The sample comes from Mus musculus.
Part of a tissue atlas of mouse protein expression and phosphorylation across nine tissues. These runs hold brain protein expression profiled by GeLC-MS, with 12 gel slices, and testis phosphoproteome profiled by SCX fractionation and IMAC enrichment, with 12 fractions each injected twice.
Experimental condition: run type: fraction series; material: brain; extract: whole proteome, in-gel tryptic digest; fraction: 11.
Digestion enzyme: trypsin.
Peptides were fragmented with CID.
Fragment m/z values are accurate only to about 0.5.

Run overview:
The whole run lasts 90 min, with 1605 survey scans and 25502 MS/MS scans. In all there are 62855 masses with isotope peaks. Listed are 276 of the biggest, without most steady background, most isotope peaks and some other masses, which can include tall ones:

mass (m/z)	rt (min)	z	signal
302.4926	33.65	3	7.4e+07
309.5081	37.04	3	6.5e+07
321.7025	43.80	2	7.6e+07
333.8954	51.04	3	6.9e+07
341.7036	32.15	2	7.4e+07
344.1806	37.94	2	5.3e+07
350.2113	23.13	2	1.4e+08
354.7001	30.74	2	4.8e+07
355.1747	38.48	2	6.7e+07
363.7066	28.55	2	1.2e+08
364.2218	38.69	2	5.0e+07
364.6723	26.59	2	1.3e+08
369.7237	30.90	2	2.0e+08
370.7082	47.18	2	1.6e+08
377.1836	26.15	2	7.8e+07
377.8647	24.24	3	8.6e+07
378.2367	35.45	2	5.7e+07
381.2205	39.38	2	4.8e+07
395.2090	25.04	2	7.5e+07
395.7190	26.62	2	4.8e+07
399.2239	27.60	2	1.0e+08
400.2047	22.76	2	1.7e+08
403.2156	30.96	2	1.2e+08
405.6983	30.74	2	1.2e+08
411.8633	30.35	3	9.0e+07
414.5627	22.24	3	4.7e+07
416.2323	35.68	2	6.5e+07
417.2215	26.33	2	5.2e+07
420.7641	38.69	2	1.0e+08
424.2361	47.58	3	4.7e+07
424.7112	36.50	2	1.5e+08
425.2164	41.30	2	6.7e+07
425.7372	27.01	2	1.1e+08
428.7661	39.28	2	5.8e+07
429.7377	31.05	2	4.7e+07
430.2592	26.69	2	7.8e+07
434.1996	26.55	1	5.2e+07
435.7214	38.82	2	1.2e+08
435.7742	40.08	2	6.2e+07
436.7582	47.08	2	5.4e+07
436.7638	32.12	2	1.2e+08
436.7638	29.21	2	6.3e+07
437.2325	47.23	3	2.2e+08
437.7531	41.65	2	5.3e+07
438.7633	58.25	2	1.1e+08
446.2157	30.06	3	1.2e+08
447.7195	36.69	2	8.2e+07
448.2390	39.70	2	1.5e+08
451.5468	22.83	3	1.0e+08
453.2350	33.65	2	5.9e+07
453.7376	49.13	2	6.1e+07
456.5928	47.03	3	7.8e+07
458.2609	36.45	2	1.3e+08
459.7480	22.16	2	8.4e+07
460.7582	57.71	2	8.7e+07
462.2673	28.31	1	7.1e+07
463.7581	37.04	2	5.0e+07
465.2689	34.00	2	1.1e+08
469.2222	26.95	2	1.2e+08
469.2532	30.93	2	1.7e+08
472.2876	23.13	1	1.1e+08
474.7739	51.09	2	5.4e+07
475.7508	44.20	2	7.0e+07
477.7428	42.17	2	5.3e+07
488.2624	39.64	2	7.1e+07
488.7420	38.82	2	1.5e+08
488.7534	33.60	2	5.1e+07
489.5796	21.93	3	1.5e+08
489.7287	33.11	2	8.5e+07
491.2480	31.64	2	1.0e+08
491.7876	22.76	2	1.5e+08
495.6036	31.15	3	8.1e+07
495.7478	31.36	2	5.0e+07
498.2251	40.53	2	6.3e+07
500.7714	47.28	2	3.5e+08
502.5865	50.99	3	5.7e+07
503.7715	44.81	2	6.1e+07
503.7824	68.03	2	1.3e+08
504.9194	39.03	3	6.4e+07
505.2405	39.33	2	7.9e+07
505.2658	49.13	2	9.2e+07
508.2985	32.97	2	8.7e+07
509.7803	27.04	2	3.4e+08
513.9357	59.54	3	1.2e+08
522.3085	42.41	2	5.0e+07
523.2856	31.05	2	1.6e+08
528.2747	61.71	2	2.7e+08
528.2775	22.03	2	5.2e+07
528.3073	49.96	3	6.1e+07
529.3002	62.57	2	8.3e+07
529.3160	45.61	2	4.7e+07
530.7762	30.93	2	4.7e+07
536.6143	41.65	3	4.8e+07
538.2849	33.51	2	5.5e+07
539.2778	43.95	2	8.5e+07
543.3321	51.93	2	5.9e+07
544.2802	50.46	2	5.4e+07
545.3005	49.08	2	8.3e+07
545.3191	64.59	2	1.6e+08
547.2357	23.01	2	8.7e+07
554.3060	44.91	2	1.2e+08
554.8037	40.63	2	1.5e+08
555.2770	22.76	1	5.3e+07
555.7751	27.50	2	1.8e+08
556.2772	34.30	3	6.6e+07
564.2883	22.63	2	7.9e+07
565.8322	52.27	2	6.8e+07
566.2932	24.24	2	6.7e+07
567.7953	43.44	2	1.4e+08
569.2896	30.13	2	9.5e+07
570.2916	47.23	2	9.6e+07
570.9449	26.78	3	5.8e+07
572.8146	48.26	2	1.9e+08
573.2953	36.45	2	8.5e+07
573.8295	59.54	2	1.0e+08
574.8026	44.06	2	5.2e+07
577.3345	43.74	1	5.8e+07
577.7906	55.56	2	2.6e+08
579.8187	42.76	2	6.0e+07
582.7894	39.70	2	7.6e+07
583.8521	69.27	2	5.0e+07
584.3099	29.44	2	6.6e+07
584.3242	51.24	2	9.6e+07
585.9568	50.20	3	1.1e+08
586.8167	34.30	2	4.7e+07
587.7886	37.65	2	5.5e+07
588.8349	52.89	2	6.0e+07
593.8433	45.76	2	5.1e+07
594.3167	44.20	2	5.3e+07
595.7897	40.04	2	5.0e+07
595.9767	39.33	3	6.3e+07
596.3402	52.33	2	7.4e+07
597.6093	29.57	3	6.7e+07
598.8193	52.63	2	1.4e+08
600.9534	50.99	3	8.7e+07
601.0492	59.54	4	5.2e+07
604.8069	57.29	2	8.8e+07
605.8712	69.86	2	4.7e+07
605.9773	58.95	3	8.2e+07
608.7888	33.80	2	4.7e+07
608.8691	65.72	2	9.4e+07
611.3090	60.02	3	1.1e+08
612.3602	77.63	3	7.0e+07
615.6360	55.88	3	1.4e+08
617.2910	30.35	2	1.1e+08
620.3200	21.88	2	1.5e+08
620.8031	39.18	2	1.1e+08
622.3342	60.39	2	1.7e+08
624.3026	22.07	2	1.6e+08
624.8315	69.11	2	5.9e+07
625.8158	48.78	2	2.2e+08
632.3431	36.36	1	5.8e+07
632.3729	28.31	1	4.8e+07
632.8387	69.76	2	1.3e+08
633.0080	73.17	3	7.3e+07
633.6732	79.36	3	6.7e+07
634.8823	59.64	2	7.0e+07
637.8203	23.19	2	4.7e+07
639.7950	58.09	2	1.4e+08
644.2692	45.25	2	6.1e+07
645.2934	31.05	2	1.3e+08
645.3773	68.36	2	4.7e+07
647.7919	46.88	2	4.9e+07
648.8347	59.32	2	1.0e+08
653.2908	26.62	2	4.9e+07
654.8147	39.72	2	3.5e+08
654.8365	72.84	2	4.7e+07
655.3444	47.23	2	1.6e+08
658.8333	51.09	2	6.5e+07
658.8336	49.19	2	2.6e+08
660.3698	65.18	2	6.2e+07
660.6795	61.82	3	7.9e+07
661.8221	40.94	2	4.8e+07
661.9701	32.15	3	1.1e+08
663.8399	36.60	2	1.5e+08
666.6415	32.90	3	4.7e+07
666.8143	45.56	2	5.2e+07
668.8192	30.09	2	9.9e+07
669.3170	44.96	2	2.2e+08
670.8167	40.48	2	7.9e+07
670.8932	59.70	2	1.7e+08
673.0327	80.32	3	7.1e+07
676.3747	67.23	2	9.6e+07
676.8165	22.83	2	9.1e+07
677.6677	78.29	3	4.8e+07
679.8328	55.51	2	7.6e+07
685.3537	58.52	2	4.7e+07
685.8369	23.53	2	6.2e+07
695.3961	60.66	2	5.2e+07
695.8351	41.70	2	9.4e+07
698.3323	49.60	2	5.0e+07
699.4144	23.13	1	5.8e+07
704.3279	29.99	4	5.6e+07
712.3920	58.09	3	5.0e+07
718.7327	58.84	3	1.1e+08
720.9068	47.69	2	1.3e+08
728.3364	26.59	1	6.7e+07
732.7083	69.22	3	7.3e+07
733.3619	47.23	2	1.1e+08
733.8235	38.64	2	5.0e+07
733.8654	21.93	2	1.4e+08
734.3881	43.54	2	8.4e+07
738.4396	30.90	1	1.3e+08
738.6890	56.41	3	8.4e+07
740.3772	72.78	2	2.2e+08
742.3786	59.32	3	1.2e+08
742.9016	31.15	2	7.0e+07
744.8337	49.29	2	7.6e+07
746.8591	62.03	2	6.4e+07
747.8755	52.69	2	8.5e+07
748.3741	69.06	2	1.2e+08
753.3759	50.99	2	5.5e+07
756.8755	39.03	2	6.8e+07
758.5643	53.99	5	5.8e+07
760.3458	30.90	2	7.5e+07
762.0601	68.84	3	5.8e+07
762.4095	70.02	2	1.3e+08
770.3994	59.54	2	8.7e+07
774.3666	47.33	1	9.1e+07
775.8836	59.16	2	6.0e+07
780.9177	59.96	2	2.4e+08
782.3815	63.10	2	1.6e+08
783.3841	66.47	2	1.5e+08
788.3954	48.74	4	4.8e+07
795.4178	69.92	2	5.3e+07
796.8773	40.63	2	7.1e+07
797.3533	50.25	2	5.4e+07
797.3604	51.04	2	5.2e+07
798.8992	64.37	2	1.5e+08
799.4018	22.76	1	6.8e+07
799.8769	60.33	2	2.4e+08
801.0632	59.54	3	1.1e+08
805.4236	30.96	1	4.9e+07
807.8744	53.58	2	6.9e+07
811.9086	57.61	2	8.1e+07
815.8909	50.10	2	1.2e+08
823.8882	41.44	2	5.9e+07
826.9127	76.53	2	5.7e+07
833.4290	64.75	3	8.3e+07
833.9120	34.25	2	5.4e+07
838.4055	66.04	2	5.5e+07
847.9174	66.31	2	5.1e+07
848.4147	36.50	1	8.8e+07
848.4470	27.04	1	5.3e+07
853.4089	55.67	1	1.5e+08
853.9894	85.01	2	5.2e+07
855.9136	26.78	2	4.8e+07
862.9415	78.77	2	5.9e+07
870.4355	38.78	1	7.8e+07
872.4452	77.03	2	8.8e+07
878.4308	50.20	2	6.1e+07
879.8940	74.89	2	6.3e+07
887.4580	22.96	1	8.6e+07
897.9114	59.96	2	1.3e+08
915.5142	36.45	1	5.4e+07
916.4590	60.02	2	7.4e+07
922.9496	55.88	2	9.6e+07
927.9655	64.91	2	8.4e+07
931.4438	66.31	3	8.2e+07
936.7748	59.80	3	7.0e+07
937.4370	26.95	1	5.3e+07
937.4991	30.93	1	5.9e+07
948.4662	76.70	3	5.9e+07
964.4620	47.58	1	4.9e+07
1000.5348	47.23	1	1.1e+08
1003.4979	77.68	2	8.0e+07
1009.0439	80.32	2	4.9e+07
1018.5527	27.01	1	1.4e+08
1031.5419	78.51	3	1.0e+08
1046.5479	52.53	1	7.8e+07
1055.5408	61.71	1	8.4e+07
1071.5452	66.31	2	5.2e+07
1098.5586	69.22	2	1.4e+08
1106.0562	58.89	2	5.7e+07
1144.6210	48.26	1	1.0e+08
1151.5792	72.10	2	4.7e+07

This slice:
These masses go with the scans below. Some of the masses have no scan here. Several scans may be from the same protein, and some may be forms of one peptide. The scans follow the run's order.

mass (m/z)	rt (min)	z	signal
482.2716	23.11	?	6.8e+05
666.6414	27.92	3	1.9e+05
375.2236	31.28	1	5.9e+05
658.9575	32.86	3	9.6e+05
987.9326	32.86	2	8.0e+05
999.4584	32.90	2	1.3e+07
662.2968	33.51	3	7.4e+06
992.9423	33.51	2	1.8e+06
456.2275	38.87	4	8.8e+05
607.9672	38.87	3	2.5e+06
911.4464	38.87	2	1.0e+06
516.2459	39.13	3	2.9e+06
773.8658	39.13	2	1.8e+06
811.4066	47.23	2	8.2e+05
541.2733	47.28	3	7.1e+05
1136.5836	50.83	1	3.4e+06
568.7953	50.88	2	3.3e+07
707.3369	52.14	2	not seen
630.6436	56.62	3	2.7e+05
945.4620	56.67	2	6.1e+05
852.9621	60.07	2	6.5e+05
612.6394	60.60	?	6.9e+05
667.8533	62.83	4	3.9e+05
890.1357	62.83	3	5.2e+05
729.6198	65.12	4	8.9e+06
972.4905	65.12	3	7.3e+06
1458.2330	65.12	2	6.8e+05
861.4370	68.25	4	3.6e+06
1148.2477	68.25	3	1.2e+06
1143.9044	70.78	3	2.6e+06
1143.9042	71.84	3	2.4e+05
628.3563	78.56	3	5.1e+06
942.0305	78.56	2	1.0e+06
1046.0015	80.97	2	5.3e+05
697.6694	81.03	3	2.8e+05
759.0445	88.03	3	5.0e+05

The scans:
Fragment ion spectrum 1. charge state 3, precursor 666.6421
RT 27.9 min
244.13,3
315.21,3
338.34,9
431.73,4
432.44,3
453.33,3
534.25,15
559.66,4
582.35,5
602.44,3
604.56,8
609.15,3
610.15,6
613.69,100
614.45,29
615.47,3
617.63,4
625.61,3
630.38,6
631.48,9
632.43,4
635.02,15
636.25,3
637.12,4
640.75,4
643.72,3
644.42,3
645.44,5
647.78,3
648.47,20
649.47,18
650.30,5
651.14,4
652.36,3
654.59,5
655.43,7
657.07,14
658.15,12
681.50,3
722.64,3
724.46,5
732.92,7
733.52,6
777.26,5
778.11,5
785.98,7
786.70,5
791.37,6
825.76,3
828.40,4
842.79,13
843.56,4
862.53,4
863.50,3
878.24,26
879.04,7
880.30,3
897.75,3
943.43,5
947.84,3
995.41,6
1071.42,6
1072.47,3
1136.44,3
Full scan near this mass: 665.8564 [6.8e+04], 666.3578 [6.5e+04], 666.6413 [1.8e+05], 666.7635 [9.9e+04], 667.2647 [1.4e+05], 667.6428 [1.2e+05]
Putative IDs: {"NEAIQAAHDSVAQEGQC[Carbamidomethyl]R[Methyl]": 0.80, "NEAIQAAHDSVAQE[Methyl]GQC[Carbamidomethyl]R": 0.05}
The fragments leave the site open.
Source protein: Ubiquitin carboxyl-terminal hydrolase isozyme L1 (Uchl1, Q9R0P9)
Peak annotations, assuming the first:
- y4, 534.25
- y6, 791.37
- y10²⁺, 582.35
- y14²⁺, 785.98
- y15²⁺, 842.79
- y16²⁺, 878.24
- b2, 244.13
- b3, 315.21
- b11, 1136.44
- b12²⁺, 604.56
- b14²⁺, 732.92
- y8-H2O, 943.43

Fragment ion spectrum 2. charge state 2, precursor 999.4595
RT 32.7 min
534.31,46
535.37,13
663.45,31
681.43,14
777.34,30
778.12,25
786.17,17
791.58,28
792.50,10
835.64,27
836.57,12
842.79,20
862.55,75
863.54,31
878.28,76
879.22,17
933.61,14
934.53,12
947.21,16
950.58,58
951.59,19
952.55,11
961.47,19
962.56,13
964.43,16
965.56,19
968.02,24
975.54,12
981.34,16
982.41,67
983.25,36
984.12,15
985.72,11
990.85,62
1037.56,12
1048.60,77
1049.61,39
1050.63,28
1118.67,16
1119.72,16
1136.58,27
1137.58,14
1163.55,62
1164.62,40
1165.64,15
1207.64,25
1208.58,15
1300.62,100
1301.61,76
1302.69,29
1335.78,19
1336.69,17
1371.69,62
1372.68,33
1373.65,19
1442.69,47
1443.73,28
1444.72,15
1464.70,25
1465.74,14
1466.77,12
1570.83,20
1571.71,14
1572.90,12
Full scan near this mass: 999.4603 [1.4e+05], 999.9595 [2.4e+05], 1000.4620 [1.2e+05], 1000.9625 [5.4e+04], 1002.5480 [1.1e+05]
Putative IDs: {"NEAIQAAHDSVAQEGQC[Propionamide]R": 0.70}
Source protein: Ubiquitin carboxyl-terminal hydrolase isozyme L1 (Uchl1, Q9R0P9), if the peptide is right
Peak annotations:
- y4, 534.31
- y5, 663.45
- y6, 791.58
- y7, 862.55
- y8, 961.47
- y9, 1048.60
- y10, 1163.55
- y11, 1300.62
- y12, 1371.69
- y13, 1442.69
- y14, 1570.83
- y14²⁺, 786.17
- y15²⁺, 842.79
- y16²⁺, 878.28
- b8, 835.64
- b9, 950.58
- b10, 1037.56
- b11, 1136.58
- b12, 1207.64
- b13, 1335.78
- b14, 1464.70
- b7-NH3, 681.43
- b11-H2O, 1118.67
- precursor-H2O²⁺, 990.85
- y4 13C, 535.37
- y6 13C, 792.50
- b8 13C, 836.57
- y7 13C, 863.54
- b9 13C, 951.59
- y8 13C, 962.56
- y9 13C, 1049.61
- b11 13C, 1137.58
- y10 13C, 1164.62
- b12 13C, 1208.58
- y11 13C, 1301.61
- b13 13C, 1336.69
- y12 13C, 1372.68
- y13 13C, 1443.73
- b14 13C, 1465.74
- y14 13C, 1571.71

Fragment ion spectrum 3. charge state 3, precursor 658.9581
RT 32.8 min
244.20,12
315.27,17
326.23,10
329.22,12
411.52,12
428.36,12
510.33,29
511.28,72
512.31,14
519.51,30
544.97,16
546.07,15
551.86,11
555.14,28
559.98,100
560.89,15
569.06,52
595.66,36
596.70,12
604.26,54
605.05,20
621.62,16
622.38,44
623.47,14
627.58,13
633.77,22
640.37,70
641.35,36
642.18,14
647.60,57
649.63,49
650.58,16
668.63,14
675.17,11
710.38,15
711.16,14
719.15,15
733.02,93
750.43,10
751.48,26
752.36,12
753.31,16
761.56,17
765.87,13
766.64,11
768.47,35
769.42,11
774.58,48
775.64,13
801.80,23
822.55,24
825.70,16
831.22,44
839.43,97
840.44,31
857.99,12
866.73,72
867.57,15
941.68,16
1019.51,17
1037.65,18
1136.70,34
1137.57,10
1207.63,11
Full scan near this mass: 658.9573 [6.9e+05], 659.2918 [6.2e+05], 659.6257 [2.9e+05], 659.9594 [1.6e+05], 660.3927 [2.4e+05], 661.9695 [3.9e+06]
Putative IDs: {"NEAIQAAHDSVAQEGQC[Trioxidation]R": 0.85}
Source protein: Ubiquitin carboxyl-terminal hydrolase isozyme L1 (Uchl1, Q9R0P9)
Peak annotations:
- y2, 326.23
- y4, 511.28
- y5, 640.37
- y6, 768.47
- y7, 839.43
- y12²⁺, 675.17
- y13²⁺, 710.38
- y14²⁺, 774.58
- y15²⁺, 831.22
- y16²⁺, 866.73
- b2, 244.20
- b3, 315.27
- b4, 428.36
- b10, 1037.65
- b10²⁺, 519.51
- b11, 1136.70
- b11²⁺, 569.06
- b12, 1207.63
- b12²⁺, 604.26
- b13²⁺, 668.63
- b14²⁺, 733.02
- b15²⁺, 761.56
- b16²⁺, 825.70
- y5-H2O, 622.38
- y6-H2O, 750.43
- b10-H2O²⁺, 510.33
- b11-H2O²⁺, 559.98
- y4 13C, 512.31
- y5-H2O 13C, 623.47
- y5 13C, 641.35
- y6 13C, 769.42
- y7 13C, 840.44
- b11 13C, 1137.57

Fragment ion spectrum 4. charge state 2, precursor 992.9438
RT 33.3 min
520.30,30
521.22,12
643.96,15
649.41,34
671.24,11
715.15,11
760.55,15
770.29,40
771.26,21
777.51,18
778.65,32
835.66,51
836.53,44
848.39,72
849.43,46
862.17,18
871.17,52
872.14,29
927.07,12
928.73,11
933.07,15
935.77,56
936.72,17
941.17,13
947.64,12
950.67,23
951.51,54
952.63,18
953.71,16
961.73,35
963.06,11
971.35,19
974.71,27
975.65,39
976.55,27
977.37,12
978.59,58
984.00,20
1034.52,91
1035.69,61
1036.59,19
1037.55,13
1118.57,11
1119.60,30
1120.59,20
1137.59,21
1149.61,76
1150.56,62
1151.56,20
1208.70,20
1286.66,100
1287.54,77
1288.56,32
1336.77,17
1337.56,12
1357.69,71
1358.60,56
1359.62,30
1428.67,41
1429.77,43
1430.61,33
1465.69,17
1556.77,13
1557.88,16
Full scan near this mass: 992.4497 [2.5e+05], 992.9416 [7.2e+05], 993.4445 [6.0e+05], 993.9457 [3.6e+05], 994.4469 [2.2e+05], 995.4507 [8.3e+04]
Putative IDs: {"N[Deamidated]EAIQAAHDSVAQEGQC[Carbamidomethyl]R": 0.85, "NEAIQ[Deamidated]AAHDSVAQEGQC[Carbamidomethyl]R": 0.05}
The fragments leave the site open.
Source protein: Ubiquitin carboxyl-terminal hydrolase isozyme L1 (Uchl1, Q9R0P9)
Peak annotations, assuming the first:
- y4, 520.30
- y5, 649.41
- y6, 777.51
- y7, 848.39
- y8, 947.64
- y9, 1034.52
- y10, 1149.61
- y11, 1286.66
- y11²⁺, 643.96
- y12, 1357.69
- y13, 1428.67
- y13²⁺, 715.15
- y14, 1556.77
- y15²⁺, 835.66
- y16²⁺, 871.17
- y17²⁺, 935.77
- b9, 951.51
- b11, 1137.59
- b12, 1208.70
- b13, 1336.77
- b14, 1465.69
- y16-H2O²⁺, 862.17
- b11-H2O, 1119.60
- precursor-H2O²⁺, 984.00
- y4 13C, 521.22
- y7 13C, 849.43
- b9 13C, 952.63
- y9 13C, 1035.69
- y10 13C, 1150.56
- y11 13C, 1287.54
- y12 13C, 1358.60
- y13 13C, 1429.77

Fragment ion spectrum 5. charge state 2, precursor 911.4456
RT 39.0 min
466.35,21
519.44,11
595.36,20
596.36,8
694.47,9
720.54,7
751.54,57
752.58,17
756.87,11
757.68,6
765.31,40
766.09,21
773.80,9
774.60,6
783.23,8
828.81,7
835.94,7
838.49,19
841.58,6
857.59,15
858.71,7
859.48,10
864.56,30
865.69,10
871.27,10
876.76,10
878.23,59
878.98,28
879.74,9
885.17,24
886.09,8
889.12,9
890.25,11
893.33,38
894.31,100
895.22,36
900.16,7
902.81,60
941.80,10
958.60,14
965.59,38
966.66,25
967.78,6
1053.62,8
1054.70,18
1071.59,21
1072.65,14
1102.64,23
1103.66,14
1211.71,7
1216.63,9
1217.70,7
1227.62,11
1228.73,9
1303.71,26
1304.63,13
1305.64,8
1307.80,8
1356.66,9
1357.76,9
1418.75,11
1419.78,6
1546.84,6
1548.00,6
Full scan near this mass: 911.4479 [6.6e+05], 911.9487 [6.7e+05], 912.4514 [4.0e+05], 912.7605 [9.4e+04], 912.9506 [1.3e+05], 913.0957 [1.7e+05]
Putative IDs: {"FKQDSNHTIGVEFGSR": 0.99}
Source protein: Ras-related protein Rab-4B (Rab4b, Q91ZR1)
Peak annotations:
- y4, 466.35
- y5, 595.36
- y6, 694.47
- y7, 751.54
- y8, 864.56
- y9, 965.59
- y10, 1102.64
- y11, 1216.63
- y12, 1303.71
- y13, 1418.75
- y14, 1546.84
- b4, 519.44
- b6, 720.54
- b7, 857.59
- b8, 958.60
- b9, 1071.59
- b11, 1227.62
- b12, 1356.66
- b9-H2O, 1053.62
- precursor-H2O²⁺, 902.81
- y5 13C, 596.36
- y7 13C, 752.58
- b7 13C, 858.71
- y8 13C, 865.69
- y9 13C, 966.66
- b9 13C, 1072.65
- y10 13C, 1103.66
- y11 13C, 1217.70
- b11 13C, 1228.73
- y12 13C, 1304.63
- y13 13C, 1419.78
- y14 13C, 1548.00

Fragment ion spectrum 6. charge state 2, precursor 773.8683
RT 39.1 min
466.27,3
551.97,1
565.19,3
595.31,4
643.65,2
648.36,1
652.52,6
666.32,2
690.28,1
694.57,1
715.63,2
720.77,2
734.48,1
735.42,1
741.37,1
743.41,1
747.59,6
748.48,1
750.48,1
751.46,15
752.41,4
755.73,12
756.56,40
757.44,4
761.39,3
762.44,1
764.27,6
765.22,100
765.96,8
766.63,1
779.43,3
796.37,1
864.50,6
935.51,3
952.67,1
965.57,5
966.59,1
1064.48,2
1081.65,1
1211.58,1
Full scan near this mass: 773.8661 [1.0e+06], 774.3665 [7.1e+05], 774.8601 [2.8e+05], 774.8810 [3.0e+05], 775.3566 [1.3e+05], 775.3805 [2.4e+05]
Against scan 5, the neutral mass is about 275.15 Da lighter. Recurring here: that scan's y4, y5, y7, y8 and y9. Moved by the same mass: that scan's b9 to 796.37 (b7 here).
Putative IDs: {"QDSNHTIGVEFGSR": 0.99}
Source protein: Ras-related protein Rab-4B (Rab4b, Q91ZR1)
Peak annotations:
- y4, 466.27
- y5, 595.31
- y7, 751.46
- y8, 864.50
- y9, 965.57
- y12²⁺, 652.52
- b7, 796.37
- b5-NH3, 565.19
- b6-NH3, 666.32
- b7-NH3, 779.43
- b9-NH3, 935.51
- b10-NH3, 1064.48
- precursor-H2O²⁺, 765.22
- y7 13C, 752.41
- y9 13C, 966.59

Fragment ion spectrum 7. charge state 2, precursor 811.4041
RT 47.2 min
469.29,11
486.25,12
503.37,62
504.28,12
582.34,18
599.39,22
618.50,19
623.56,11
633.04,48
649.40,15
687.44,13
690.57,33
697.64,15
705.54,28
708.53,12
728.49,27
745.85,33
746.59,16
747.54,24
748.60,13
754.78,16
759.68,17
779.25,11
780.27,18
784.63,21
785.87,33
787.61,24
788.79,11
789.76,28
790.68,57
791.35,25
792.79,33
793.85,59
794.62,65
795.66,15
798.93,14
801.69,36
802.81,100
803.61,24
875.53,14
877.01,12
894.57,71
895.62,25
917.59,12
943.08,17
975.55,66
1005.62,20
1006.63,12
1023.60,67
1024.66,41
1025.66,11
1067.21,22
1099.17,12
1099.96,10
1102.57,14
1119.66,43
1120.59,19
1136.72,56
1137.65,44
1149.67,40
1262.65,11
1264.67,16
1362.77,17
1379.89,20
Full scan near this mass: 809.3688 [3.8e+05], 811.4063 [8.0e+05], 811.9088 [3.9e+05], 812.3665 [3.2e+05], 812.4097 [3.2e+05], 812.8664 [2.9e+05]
Putative IDs: {"NQDKLEFEDGSVLK": 0.99}
Source protein: Ubiquitin carboxyl-terminal hydrolase isozyme L1 (Uchl1, Q9R0P9)
Peak annotations:
- y5, 503.37
- y6, 618.50
- y7, 747.54
- y8, 894.57
- y9, 1023.60
- y10, 1136.72
- y11, 1264.67
- y11²⁺, 633.04
- y12, 1379.89
- y12²⁺, 690.57
- y13²⁺, 754.78
- b4, 486.25
- b5, 599.39
- b6, 728.49
- b7, 875.53
- b9, 1119.66
- b12, 1362.77
- y9-H2O, 1005.62
- b4-NH3, 469.29
- b5-NH3, 582.34
- b9-NH3, 1102.57
- precursor-H2O²⁺, 802.81
- y5 13C, 504.28
- y7 13C, 748.60
- y8 13C, 895.62
- y9 13C, 1024.66
- b9 13C, 1120.59
- y10 13C, 1137.65

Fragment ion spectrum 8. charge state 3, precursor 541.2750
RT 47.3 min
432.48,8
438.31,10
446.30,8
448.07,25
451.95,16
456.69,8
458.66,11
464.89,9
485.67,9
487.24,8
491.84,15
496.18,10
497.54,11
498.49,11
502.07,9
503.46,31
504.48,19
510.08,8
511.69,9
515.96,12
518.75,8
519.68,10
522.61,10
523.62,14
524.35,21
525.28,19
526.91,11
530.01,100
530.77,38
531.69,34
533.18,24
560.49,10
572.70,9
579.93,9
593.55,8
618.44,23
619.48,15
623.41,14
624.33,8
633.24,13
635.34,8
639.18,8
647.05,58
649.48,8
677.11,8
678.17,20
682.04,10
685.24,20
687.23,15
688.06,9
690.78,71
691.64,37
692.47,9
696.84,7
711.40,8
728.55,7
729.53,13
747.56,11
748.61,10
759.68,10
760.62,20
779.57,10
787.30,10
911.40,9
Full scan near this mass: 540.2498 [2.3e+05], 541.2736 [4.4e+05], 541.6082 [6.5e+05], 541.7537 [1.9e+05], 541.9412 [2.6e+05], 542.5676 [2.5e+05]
The same neutral mass as scan 7, at another charge and at about the same time. Shared peaks include scan 7's b6, y6 and y12²⁺.
Putative IDs: {"NQDKLEFEDGSVLK": 0.99}
Source protein: Ubiquitin carboxyl-terminal hydrolase isozyme L1 (Uchl1, Q9R0P9)
Peak annotations:
- y4, 446.30
- y6, 618.44
- y8²⁺, 448.07
- y12²⁺, 690.78
- b6, 728.55
- b7²⁺, 438.31
- b6-NH3, 711.40

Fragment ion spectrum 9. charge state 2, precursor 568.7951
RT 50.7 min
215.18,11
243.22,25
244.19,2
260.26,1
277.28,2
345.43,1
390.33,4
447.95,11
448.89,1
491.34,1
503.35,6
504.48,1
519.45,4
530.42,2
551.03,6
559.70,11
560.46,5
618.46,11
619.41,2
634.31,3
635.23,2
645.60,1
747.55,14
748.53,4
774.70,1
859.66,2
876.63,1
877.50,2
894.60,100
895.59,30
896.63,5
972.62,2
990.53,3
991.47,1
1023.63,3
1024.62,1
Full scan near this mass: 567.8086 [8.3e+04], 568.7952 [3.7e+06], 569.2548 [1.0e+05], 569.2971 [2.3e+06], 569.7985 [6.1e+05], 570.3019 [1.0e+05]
Compared with scan 7, this peptide measures about 485.22 Da lighter. Recurring here: that scan's y6, y7, y8 and y9. Moved by the same mass, divided by the ion's charge: that scan's b6 to 243.22 (b2 here), b7 to 390.33 (b3 here), b9 to 634.31 (b5 here), y12²⁺ to 447.95 (y8²⁺ here).
Putative IDs: {"LEFEDGSVLK": 0.99}
Source protein: Ubiquitin carboxyl-terminal hydrolase isozyme L1 (Uchl1, Q9R0P9)
Peak annotations:
- y2, 260.26
- y6, 618.46
- y7, 747.55
- y8, 894.60
- y8²⁺, 447.95
- y9, 1023.63
- b2, 243.22
- b3, 390.33
- b4, 519.45
- b5, 634.31
- b9, 990.53
- b9-H2O, 972.62
- a2, 215.18
- precursor-H2O²⁺, 559.70
- y6 13C, 619.41
- y7 13C, 748.53
- y8 13C, 895.59
- b9 13C, 991.47
- y9 13C, 1024.62

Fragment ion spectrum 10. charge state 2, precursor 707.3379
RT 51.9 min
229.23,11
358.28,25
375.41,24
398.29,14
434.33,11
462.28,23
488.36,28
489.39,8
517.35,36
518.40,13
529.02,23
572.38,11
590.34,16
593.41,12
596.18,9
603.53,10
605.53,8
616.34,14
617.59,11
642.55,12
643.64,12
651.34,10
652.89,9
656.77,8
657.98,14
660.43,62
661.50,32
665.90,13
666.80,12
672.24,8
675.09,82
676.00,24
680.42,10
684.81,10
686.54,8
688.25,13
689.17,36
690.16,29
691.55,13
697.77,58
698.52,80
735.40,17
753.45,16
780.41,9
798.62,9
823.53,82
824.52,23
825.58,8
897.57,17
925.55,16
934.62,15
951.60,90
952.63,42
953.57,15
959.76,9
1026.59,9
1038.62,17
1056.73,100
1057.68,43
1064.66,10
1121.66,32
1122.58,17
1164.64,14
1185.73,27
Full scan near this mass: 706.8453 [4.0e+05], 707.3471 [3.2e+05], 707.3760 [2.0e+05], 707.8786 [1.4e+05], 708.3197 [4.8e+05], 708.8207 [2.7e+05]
Putative IDs: {"M[Oxidation]GSGIQYGDISLR via the M+1 peak": 0.90}
Source protein: Ras-related protein Rab-4B (Rab4b, Q91ZR1)
Peak annotations:
- y3, 375.41
- y4, 488.36
- y5, 603.53
- y6, 660.43
- y7, 823.53
- y8, 951.60
- y9, 1064.66
- y10, 1121.66
- b5, 462.28
- b6, 590.34
- b7, 753.45
- b9, 925.55
- b10, 1038.62
- y3-NH3, 358.28
- b6-H2O, 572.38
- b7-H2O, 735.40
- a5, 434.33
- precursor-H2O²⁺, 697.77
- y4 13C, 489.39
- y6 13C, 661.50
- y7 13C, 824.52
- y8 13C, 952.63
- y10 13C, 1122.58

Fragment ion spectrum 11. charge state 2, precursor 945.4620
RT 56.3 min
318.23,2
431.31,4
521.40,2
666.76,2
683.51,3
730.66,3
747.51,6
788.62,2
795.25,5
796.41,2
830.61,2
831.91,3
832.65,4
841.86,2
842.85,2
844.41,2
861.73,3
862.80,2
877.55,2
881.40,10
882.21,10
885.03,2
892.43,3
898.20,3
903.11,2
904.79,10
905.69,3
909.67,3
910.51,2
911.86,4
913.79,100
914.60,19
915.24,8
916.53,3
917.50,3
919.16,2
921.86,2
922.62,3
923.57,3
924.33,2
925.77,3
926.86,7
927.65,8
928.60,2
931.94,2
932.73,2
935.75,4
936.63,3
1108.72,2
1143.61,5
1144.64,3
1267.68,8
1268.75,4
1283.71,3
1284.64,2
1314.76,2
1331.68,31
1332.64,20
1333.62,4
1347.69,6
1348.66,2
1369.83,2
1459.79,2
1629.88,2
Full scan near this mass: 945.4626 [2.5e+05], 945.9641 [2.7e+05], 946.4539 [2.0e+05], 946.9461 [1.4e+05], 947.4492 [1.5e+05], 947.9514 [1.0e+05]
Putative IDs: {"[Acetyl]-M[Oxidation]QLKPMEINPEM[Oxidation]LNK": 0.99}
Source protein: Ubiquitin carboxyl-terminal hydrolase isozyme L1 (Uchl1, Q9R0P9)
Peak annotations:
- y4, 521.40
- y6, 747.51
- y11, 1331.68
- y12, 1459.79
- y12²⁺, 730.66
- b2, 318.23
- b3, 431.31
- b7, 916.53
- b9, 1143.61
- b11, 1369.83
- b13, 1629.88
- y11-NH3, 1314.76
- b9 13C, 1144.64
- y11 13C, 1332.64

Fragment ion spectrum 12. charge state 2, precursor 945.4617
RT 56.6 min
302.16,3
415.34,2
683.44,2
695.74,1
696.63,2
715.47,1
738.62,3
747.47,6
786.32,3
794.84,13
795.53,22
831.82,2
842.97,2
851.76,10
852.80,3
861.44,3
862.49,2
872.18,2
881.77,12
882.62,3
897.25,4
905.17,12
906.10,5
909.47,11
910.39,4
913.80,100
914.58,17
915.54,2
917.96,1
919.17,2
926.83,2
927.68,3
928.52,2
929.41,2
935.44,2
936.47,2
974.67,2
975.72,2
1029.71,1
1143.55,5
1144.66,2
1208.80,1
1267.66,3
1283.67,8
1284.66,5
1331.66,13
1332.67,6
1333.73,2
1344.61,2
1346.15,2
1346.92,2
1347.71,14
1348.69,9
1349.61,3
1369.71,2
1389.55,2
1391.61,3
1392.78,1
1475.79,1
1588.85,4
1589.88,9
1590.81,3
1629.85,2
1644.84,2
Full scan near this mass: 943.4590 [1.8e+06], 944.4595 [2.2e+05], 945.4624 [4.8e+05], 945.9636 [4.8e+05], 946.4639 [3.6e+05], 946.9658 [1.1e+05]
Same precursor as scan 11 and at about the same time. A modification may sit on another residue here, which would move the fragments between the two sites. Shared peaks include that scan's b9, b11, b13 and y6.
Putative IDs: {"[Acetyl]-MQLKPM[Oxidation]EINPEM[Oxidation]LNK": 0.90}
Source protein: Ubiquitin carboxyl-terminal hydrolase isozyme L1 (Uchl1, Q9R0P9)
Peak annotations:
- y6, 747.47
- y7, 861.44
- y8, 974.67
- y11, 1347.71
- y12²⁺, 738.62
- y13, 1588.85
- y13²⁺, 794.84
- b2, 302.16
- b3, 415.34
- b9, 1143.55
- b11, 1369.71
- b13, 1629.85
- y7 13C, 862.49
- b9 13C, 1144.66
- y11 13C, 1348.69

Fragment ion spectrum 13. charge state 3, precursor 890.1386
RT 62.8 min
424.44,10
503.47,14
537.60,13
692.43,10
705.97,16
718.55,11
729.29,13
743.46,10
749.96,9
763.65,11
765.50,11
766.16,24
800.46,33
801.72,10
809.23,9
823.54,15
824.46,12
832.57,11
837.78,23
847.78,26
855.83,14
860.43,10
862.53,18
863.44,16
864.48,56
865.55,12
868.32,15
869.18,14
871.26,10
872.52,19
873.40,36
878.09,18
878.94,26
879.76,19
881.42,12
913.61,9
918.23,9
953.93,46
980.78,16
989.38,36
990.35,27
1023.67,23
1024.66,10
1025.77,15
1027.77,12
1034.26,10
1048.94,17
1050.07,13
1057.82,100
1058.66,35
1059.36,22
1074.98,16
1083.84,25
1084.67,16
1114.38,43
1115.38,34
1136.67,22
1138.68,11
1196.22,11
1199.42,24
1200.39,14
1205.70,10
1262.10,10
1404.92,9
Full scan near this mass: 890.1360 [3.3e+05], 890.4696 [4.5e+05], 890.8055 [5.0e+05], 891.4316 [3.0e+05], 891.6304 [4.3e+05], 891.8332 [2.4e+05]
Against scan 7, this peptide measures about 1046.60 Da heavier. The peaks in common include that scan's y5, y9 and y10.
Putative IDs: {"GTIGLIHAVANNQDKLEFEDGSVLK": 0.99}
Source protein: Ubiquitin carboxyl-terminal hydrolase isozyme L1 (Uchl1, Q9R0P9)
Peak annotations:
- y5, 503.47
- y9, 1023.67
- y10, 1136.67
- y17²⁺, 953.93
- y18²⁺, 989.38
- y19²⁺, 1057.82
- y20²⁺, 1114.38
- y20³⁺, 743.46
- y22²⁺, 1199.42
- y23³⁺, 837.78
- b7, 692.43
- b8, 763.65
- b9, 862.53
- b14, 1404.92
- b16²⁺, 823.54
- b20²⁺, 1083.84
- b24²⁺, 1262.10
- y9 13C, 1024.66

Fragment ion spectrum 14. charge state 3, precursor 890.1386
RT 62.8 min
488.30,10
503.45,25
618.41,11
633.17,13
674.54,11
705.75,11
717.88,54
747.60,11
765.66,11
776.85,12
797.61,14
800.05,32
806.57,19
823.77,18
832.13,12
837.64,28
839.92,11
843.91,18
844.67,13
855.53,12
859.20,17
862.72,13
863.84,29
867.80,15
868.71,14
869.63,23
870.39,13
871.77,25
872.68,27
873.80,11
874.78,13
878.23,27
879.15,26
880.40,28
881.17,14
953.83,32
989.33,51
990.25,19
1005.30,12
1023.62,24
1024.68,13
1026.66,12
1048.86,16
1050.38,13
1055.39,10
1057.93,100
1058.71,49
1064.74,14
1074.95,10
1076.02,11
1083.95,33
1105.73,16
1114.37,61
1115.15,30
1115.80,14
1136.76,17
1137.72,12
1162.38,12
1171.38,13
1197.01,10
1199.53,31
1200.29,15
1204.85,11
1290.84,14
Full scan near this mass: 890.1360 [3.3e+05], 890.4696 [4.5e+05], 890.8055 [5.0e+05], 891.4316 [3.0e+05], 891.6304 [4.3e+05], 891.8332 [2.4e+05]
The same precursor as scan 13 and at about the same time. Recurring here: that scan's y5, y9, y10, y17²⁺, y18²⁺, y19²⁺, y20²⁺ and y22²⁺.
Putative IDs: {"GTIGLIHAVANNQDKLEFEDGSVLK": 0.99}
Source protein: Ubiquitin carboxyl-terminal hydrolase isozyme L1 (Uchl1, Q9R0P9)
Peak annotations:
- y5, 503.45
- y6, 618.41
- y7, 747.60
- y9, 1023.62
- y10, 1136.76
- y11²⁺, 633.17
- y17²⁺, 953.83
- y18²⁺, 989.33
- y19²⁺, 1057.93
- y20²⁺, 1114.37
- y22²⁺, 1199.53
- y22³⁺, 800.05
- b9, 862.72
- b16²⁺, 823.77
- b20²⁺, 1083.95
- b7-H2O, 674.54
- y9 13C, 1024.68
- y10 13C, 1137.72

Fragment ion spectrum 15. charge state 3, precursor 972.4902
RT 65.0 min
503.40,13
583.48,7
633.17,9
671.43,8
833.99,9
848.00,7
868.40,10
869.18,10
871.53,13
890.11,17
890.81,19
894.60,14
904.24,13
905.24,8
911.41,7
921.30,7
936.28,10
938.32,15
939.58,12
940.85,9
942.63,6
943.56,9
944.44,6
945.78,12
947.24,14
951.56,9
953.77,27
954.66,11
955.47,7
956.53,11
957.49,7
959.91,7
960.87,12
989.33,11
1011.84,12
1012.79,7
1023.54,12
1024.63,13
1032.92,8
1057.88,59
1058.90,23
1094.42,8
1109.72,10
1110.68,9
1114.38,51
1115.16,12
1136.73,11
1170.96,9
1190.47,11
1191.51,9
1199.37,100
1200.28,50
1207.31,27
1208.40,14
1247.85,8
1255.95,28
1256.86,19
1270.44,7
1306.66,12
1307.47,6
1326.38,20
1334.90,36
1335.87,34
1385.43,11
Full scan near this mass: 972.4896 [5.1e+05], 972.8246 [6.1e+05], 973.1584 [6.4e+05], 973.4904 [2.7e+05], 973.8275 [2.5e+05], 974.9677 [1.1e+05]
Compared with scan 13, this peptide measures about 247.05 Da heavier. Recurring here: that scan's y5, y9, y10, y17²⁺, y18²⁺, y19²⁺, y20²⁺ and y22²⁺. Moved by the same mass, divided by the ion's charge: that scan's b7 to 939.58 (b9 here), b9 to 1109.72 (b11 here), b16²⁺ to 947.24 (b18²⁺ here), b20²⁺ to 1207.31 (b22²⁺ here), b24²⁺ to 1385.43 (b26²⁺ here).
Putative IDs: {"SC[Carbamidomethyl]GTIGLIHAVANNQDKLEFEDGSVLK": 0.99}
Source protein: Ubiquitin carboxyl-terminal hydrolase isozyme L1 (Uchl1, Q9R0P9)
Peak annotations:
- y5, 503.40
- y8, 894.60
- y9, 1023.54
- y10, 1136.73
- y11²⁺, 633.17
- y15²⁺, 868.40
- y16²⁺, 904.24
- y17²⁺, 953.77
- y18²⁺, 989.33
- y19²⁺, 1057.88
- y20²⁺, 1114.38
- y21²⁺, 1170.96
- y22²⁺, 1199.37
- y23²⁺, 1255.95
- y24²⁺, 1306.66
- y24³⁺, 871.53
- y25²⁺, 1334.90
- b9, 939.58
- b11, 1109.72
- b17²⁺, 890.81
- b18²⁺, 947.24
- b19²⁺, 1011.84
- b22²⁺, 1207.31
- b26²⁺, 1385.43
- b7-H2O, 671.43
- b11 13C, 1110.68

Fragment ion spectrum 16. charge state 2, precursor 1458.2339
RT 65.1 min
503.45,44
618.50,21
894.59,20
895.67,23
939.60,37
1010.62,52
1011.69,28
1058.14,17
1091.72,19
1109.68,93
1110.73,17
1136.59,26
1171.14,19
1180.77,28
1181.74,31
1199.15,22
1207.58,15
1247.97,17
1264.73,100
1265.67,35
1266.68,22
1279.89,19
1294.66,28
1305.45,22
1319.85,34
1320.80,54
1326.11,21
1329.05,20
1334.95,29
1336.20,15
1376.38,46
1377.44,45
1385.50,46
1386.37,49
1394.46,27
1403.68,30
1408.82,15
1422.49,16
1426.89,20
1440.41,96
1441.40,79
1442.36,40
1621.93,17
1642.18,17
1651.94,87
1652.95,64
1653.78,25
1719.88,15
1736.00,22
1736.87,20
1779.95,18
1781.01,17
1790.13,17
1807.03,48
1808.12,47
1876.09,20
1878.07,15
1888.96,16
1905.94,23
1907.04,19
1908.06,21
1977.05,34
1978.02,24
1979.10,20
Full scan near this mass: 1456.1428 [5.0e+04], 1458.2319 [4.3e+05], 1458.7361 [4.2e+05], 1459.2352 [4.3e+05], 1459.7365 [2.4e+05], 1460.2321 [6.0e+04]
The same neutral mass as scan 15, in a different charge state and at about the same time. The peaks in common include scan 15's b9, b11, b26²⁺, y5, y8, y10, y22²⁺ and y25²⁺.
Putative IDs: {"SC[Carbamidomethyl]GTIGLIHAVANNQDKLEFEDGSVLK": 0.99}
Source protein: Ubiquitin carboxyl-terminal hydrolase isozyme L1 (Uchl1, Q9R0P9)
Peak annotations:
- y5, 503.45
- y6, 618.50
- y8, 894.59
- y10, 1136.59
- y11, 1264.73
- y14, 1621.93
- y15, 1736.00
- y16, 1807.03
- y17, 1905.94
- y18, 1977.05
- y22²⁺, 1199.15
- y25²⁺, 1334.95
- b9, 939.60
- b10, 1010.62
- b11, 1109.68
- b12, 1180.77
- b13, 1294.66
- b14, 1408.82
- b16, 1651.94
- b17, 1779.95
- b26²⁺, 1385.50
- y17-NH3, 1888.96
- b11-H2O, 1091.72
- b18-NH3, 1876.09
- b10 13C, 1011.69
- b11 13C, 1110.73
- y11 13C, 1265.67
- b16 13C, 1652.95
- y15 13C, 1736.87
- b17 13C, 1781.01
- y16 13C, 1808.12
- y17 13C, 1907.04
- y18 13C, 1978.02

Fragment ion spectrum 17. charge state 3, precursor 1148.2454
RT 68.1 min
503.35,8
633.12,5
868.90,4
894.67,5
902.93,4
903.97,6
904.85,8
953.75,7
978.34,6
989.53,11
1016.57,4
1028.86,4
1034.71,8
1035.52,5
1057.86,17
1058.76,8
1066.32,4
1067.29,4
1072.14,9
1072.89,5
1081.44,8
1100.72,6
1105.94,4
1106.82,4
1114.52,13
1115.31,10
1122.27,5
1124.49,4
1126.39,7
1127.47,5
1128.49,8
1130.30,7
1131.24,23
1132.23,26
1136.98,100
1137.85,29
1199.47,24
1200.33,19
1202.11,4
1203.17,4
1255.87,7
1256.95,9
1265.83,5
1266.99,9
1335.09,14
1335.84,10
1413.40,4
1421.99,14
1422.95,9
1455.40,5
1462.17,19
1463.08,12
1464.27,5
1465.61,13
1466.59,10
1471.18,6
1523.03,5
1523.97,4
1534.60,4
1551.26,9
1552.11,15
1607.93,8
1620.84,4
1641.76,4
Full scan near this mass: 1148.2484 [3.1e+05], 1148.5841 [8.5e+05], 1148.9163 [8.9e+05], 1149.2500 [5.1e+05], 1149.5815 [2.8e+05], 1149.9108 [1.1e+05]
Against scan 16, the neutral mass is about 527.26 Da heavier. Shared peaks include that scan's y5, y10 and y25²⁺.
Putative IDs: {"QTIGNSC[Propionamide]GTIGLIHAVANNQDKLEFEDGSVLK": 0.85}
Source protein: Ubiquitin carboxyl-terminal hydrolase isozyme L1 (Uchl1, Q9R0P9)
Peak annotations:
- y5, 503.35
- y10, 1136.98
- y16²⁺, 903.97
- y17²⁺, 953.75
- y19²⁺, 1057.86
- y20²⁺, 1114.52
- y23²⁺, 1255.87
- y25²⁺, 1335.09
- y26²⁺, 1421.99
- y27²⁺, 1465.61
- y29²⁺, 1551.26
- y30³⁺, 1072.14
- b21-H2O²⁺ or b21-NH3²⁺, 1081.44
- y22²⁺ or b12-NH3, 1199.47
- b27-NH3²⁺ or b27-H2O²⁺, 1462.17
- y10 13C, 1137.85

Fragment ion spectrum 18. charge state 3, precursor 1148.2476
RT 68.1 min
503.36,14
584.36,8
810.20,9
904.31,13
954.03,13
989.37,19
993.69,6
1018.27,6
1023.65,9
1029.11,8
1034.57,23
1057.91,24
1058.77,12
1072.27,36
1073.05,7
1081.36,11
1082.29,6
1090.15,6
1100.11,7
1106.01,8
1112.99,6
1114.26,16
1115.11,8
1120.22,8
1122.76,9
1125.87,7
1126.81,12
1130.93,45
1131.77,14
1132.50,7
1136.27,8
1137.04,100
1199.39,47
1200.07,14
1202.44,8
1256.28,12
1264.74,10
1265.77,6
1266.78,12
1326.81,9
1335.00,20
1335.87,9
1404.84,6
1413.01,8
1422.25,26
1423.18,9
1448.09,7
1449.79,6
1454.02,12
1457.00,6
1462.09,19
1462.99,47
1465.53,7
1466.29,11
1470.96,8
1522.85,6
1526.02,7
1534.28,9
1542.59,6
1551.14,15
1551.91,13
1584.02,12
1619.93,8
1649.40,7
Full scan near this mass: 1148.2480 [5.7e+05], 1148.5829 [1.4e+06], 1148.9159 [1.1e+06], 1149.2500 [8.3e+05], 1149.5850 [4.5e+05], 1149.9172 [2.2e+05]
Putative IDs: {"QTIGNSC[Propionamide]GTIGLIHAVANNQDKLEFEDGSVLK": 0.40}
Source protein: Ubiquitin carboxyl-terminal hydrolase isozyme L1 (Uchl1, Q9R0P9), if the peptide is right
Peak annotations:
- y5, 503.36
- y11, 1264.74
- y16²⁺, 904.31
- y18²⁺, 989.37
- y19²⁺, 1057.91
- y20²⁺, 1114.26
- y22²⁺, 1199.39
- y25²⁺, 1335.00
- y27²⁺, 1465.53
- y29²⁺, 1551.14
- y29³⁺, 1034.57
- y30³⁺, 1072.27
- b21²⁺, 1090.15
- b27²⁺, 1470.96
- b6-NH3, 584.36
- b14-NH3, 1449.79
- b16-H2O²⁺, 810.20
- y9 or b20-H2O²⁺, 1023.65
- y11 13C, 1265.77

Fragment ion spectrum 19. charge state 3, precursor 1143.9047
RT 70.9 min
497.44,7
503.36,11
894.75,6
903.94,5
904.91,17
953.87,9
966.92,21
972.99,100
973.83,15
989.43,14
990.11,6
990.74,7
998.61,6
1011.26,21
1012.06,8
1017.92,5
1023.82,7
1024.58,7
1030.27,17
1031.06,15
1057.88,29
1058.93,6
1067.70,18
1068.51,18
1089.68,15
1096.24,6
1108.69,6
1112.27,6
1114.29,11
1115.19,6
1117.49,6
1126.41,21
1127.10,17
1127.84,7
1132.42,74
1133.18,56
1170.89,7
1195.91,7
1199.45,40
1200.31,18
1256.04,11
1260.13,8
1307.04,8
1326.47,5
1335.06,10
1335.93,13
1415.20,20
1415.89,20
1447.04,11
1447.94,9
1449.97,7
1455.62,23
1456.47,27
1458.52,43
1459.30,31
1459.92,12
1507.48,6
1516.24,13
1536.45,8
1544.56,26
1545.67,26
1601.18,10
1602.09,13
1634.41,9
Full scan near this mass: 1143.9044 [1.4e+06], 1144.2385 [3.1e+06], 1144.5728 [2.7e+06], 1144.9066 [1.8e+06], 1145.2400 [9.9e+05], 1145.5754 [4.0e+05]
Putative IDs: {"QTIGNSC[Carbamidomethyl]GTIGLIHAVANN[Deamidated]QDKLEFEDGSVLK": 0.45, "QTIGNSC[Carbamidomethyl]GTIGLIHAVAN[Deamidated]NQDKLEFEDGSVLK": 0.30, "QTIGNSC[Carbamidomethyl]GTIGLIHAVANNQ[Deamidated]DKLEFEDGSVLK": 0.10}
The fragments leave the site open.
Source protein: Ubiquitin carboxyl-terminal hydrolase isozyme L1 (Uchl1, Q9R0P9)
Peak annotations, assuming the first:
- y5, 503.36
- y18²⁺, 989.43
- y22²⁺, 1199.45
- y23²⁺, 1256.04
- y24²⁺, 1307.04
- y25²⁺, 1335.06
- y26²⁺, 1415.20
- y27²⁺, 1458.52
- y27³⁺, 972.99
- y28²⁺, 1516.24
- y29²⁺, 1544.56
- y30²⁺, 1601.18
- y30³⁺, 1067.70
- b29²⁺, 1536.45
- y16²⁺ or b18²⁺, 904.91
- y19²⁺ or b30³⁺, 1057.88

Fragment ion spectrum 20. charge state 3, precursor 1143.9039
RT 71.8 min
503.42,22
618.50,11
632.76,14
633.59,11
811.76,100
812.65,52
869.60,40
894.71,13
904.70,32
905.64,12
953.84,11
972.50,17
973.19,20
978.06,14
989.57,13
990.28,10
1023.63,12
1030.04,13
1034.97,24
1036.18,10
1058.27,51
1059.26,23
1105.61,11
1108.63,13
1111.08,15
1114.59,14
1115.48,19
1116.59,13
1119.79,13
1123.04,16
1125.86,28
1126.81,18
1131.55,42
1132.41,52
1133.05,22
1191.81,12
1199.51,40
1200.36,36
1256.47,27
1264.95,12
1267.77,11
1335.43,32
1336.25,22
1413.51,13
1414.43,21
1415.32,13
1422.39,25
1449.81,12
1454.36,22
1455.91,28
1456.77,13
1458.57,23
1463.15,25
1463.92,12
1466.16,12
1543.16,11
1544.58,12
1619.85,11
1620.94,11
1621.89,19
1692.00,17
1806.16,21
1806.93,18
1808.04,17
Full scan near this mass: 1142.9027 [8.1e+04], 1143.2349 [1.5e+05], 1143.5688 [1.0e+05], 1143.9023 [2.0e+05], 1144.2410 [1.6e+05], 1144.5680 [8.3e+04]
Compared with scan 17, the neutral mass is about 13.02 Da lighter. Recurring here: that scan's y5, y19²⁺, y20²⁺ and y25²⁺. Moved by the same mass, divided by the ion's charge: scan 17's y29²⁺ to 1544.58.
Putative IDs: {"QTIGNSC[Carbamidomethyl]GTIGLIHAVAN[Deamidated]NQDKLEFEDGSVLK": 0.75, "QTIGNSC[Carbamidomethyl]GTIGLIHAVANN[Deamidated]QDKLEFEDGSVLK": 0.10, "QTIGNSC[Carbamidomethyl]GTIGLIHAVANNQ[Deamidated]DKLEFEDGSVLK": 0.05}
The fragments leave the site open.
Source protein: Ubiquitin carboxyl-terminal hydrolase isozyme L1 (Uchl1, Q9R0P9)
Peak annotations, assuming the first:
- y5, 503.42
- y6, 618.50
- y9, 1023.63
- y14, 1621.89
- y16²⁺, 904.70
- y18²⁺, 989.57
- y19²⁺, 1058.27
- y20²⁺, 1114.59
- y22²⁺, 1199.51
- y23²⁺, 1256.47
- y25²⁺, 1335.43
- y27³⁺, 973.19
- y29²⁺, 1544.58
- y29³⁺, 1030.04
- b16²⁺ or y14²⁺, 811.76

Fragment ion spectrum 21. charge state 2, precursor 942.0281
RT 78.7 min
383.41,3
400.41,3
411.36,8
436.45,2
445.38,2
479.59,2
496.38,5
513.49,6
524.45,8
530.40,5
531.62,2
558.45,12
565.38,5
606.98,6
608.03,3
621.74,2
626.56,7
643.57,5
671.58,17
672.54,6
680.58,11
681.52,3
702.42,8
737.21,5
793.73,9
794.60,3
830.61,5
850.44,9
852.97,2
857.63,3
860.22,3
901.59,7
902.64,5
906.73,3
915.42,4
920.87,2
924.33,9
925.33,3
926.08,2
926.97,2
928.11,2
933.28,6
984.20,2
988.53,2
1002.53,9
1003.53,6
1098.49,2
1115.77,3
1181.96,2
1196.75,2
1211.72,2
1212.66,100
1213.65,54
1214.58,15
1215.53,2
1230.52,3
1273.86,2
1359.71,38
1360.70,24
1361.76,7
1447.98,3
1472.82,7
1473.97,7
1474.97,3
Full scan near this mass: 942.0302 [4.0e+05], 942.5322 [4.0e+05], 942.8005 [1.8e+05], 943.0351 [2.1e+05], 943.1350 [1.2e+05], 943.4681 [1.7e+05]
Putative IDs: {"ALLLLFPLTAQHENFR": 0.99}
Source protein: Ubiquitin carboxyl-terminal hydrolase isozyme L1 (Uchl1, Q9R0P9)
Peak annotations:
- y4, 565.38
- y5, 702.42
- y7, 901.59
- y8, 1002.53
- y9²⁺, 558.45
- y10, 1212.66
- y10²⁺, 606.98
- y11, 1359.71
- y11²⁺, 680.58
- y12, 1472.82
- y13²⁺, 793.73
- y14²⁺, 850.44
- y15²⁺, 906.73
- b4, 411.36
- b5, 524.45
- b6, 671.58
- b13, 1447.98
- y9-NH3, 1098.49
- a4, 383.41
- a5, 496.38
- a6, 643.57
- b6 13C, 672.54
- y8 13C, 1003.53
- y10 13C, 1213.65
- y11 13C, 1360.70
- y12 13C, 1473.97

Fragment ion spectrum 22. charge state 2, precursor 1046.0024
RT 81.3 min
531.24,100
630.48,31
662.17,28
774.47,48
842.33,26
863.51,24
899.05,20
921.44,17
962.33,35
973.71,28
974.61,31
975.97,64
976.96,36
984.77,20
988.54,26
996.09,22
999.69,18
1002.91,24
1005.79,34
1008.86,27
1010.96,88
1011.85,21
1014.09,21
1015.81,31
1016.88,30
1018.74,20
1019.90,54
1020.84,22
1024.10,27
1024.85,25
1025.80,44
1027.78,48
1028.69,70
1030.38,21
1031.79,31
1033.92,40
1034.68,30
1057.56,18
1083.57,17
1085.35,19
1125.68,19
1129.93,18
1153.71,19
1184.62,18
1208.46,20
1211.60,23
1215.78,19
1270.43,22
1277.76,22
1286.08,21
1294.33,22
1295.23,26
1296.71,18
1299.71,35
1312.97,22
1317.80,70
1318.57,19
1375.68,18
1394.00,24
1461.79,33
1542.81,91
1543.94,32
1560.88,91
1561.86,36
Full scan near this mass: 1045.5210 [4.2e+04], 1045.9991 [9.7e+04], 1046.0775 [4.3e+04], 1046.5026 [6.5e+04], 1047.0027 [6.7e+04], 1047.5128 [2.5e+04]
Putative IDs: {"FADVLGLEEETLGSVPSPAC[Carbamidomethyl]": 0.90}
Source protein: Ubiquitin carboxyl-terminal hydrolase isozyme L1 (Uchl1, Q9R0P9)
Peak annotations:
- y5, 531.24
- y6, 630.48
- y8, 774.47
- y10, 988.54
- y13, 1375.68
- b9, 974.61
- b12, 1317.80
- b14, 1461.79
- b15, 1560.88
- b12-H2O, 1299.71
- b15 13C, 1561.86

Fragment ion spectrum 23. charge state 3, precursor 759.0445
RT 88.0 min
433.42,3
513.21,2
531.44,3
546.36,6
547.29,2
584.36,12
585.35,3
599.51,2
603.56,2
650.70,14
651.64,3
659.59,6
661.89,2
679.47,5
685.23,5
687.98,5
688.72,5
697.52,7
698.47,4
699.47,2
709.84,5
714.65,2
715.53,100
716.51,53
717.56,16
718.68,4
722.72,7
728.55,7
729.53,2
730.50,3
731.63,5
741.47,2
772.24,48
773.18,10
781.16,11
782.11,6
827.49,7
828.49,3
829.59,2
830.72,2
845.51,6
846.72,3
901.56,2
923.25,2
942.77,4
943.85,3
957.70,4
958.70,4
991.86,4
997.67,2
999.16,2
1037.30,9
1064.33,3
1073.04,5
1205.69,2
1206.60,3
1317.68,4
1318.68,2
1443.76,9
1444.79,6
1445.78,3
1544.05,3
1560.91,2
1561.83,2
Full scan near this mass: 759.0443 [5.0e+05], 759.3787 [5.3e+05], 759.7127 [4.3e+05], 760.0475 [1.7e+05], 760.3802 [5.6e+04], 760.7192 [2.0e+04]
Compared with scan 22, the neutral mass is about 184.12 Da heavier. Shared peaks include that scan's b12 and b15. Moved by the same mass: that scan's y5 to 715.53 (y7 here).
Putative IDs: {"FADVLGLEEETLGSVPSPAC[Carbamidomethyl]AL": 0.90}
Source protein: Ubiquitin carboxyl-terminal hydrolase isozyme L1 (Uchl1, Q9R0P9)
Peak annotations:
- y5, 531.44
- y7, 715.53
- y9, 901.56
- b4, 433.42
- b5, 546.36
- b8, 845.51
- b12, 1317.68
- b12²⁺, 659.59
- b13²⁺, 687.98
- b15, 1560.91
- b15²⁺, 781.16
- b20²⁺, 1037.30
- b8-H2O, 827.49
- b12-H2O²⁺, 650.70
- b14-H2O, 1443.76
- b15-H2O²⁺, 772.24
- b5 13C, 547.29
- b8-H2O 13C, 828.49
- b12 13C, 1318.68
- b14-H2O 13C, 1444.79
- b15 13C, 1561.83

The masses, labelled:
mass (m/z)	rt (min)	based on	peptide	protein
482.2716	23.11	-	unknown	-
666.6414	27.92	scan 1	NEAIQAAHDSVAQEGQC[Carbamidomethyl]R[Methyl] (site uncertain)	Uchl1
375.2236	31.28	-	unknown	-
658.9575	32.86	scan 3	NEAIQAAHDSVAQEGQC[Trioxidation]R	Uchl1
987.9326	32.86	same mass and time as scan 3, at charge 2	NEAIQAAHDSVAQEGQC[Trioxidation]R	Uchl1
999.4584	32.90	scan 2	NEAIQAAHDSVAQEGQC[Propionamide]R (uncertain)	Uchl1, if the peptide is right
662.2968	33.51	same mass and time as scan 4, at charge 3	N[Deamidated]EAIQAAHDSVAQEGQC[Carbamidomethyl]R (site uncertain)	Uchl1
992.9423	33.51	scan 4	N[Deamidated]EAIQAAHDSVAQEGQC[Carbamidomethyl]R (site uncertain)	Uchl1
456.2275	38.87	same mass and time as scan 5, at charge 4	FKQDSNHTIGVEFGSR	Rab4b
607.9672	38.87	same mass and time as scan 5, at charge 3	FKQDSNHTIGVEFGSR	Rab4b
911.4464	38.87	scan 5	FKQDSNHTIGVEFGSR	Rab4b
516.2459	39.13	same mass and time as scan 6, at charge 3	QDSNHTIGVEFGSR	Rab4b
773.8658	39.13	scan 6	QDSNHTIGVEFGSR	Rab4b
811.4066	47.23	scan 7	NQDKLEFEDGSVLK	Uchl1
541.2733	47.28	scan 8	NQDKLEFEDGSVLK	Uchl1
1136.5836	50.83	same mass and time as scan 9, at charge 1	LEFEDGSVLK	Uchl1
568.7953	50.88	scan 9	LEFEDGSVLK	Uchl1
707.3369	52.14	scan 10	M[Oxidation]GSGIQYGDISLR via the M+1 peak	Rab4b
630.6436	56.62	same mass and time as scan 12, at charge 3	[Acetyl]-MQLKPM[Oxidation]EINPEM[Oxidation]LNK	Uchl1
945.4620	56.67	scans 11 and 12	[Acetyl]-M[Oxidation]QLKPMEINPEM[Oxidation]LNK	Uchl1
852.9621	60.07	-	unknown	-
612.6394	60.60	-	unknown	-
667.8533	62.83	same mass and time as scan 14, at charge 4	GTIGLIHAVANNQDKLEFEDGSVLK	Uchl1
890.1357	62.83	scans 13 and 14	GTIGLIHAVANNQDKLEFEDGSVLK	Uchl1
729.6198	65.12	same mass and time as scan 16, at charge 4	SC[Carbamidomethyl]GTIGLIHAVANNQDKLEFEDGSVLK	Uchl1
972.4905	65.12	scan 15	SC[Carbamidomethyl]GTIGLIHAVANNQDKLEFEDGSVLK	Uchl1
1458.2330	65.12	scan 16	SC[Carbamidomethyl]GTIGLIHAVANNQDKLEFEDGSVLK	Uchl1
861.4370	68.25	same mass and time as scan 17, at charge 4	QTIGNSC[Propionamide]GTIGLIHAVANNQDKLEFEDGSVLK	Uchl1
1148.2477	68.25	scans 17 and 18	QTIGNSC[Propionamide]GTIGLIHAVANNQDKLEFEDGSVLK	Uchl1
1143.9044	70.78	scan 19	QTIGNSC[Carbamidomethyl]GTIGLIHAVANN[Deamidated]QDKLEFEDGSVLK (site uncertain)	Uchl1
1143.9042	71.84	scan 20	QTIGNSC[Carbamidomethyl]GTIGLIHAVAN[Deamidated]NQDKLEFEDGSVLK (site uncertain)	Uchl1
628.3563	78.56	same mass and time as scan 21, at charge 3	ALLLLFPLTAQHENFR	Uchl1
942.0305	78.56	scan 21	ALLLLFPLTAQHENFR	Uchl1
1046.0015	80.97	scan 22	FADVLGLEEETLGSVPSPAC[Carbamidomethyl]	Uchl1
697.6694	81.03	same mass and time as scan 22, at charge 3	FADVLGLEEETLGSVPSPAC[Carbamidomethyl]	Uchl1
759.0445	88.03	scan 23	FADVLGLEEETLGSVPSPAC[Carbamidomethyl]AL	Uchl1

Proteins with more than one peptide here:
- Scans 1, 3, 4, 7, 8, 9, 11, 12, 13, 14, 15, 16, 17, 19, 20, 21, 22 and 23: 10 peptides of Ubiquitin carboxyl-terminal hydrolase isozyme L1 (Uchl1, Q9R0P9). These scans cover residues 1-15, 28-63, 84-115 and 136-153 of its 223 residues. Scans 2 and 18 may belong here too.
- Scans 5, 6 and 10: 3 peptides of Ras-related protein Rab-4B (Rab4b, Q91ZR1). These scans cover residues 33-48 and 183-195 of its 213 residues.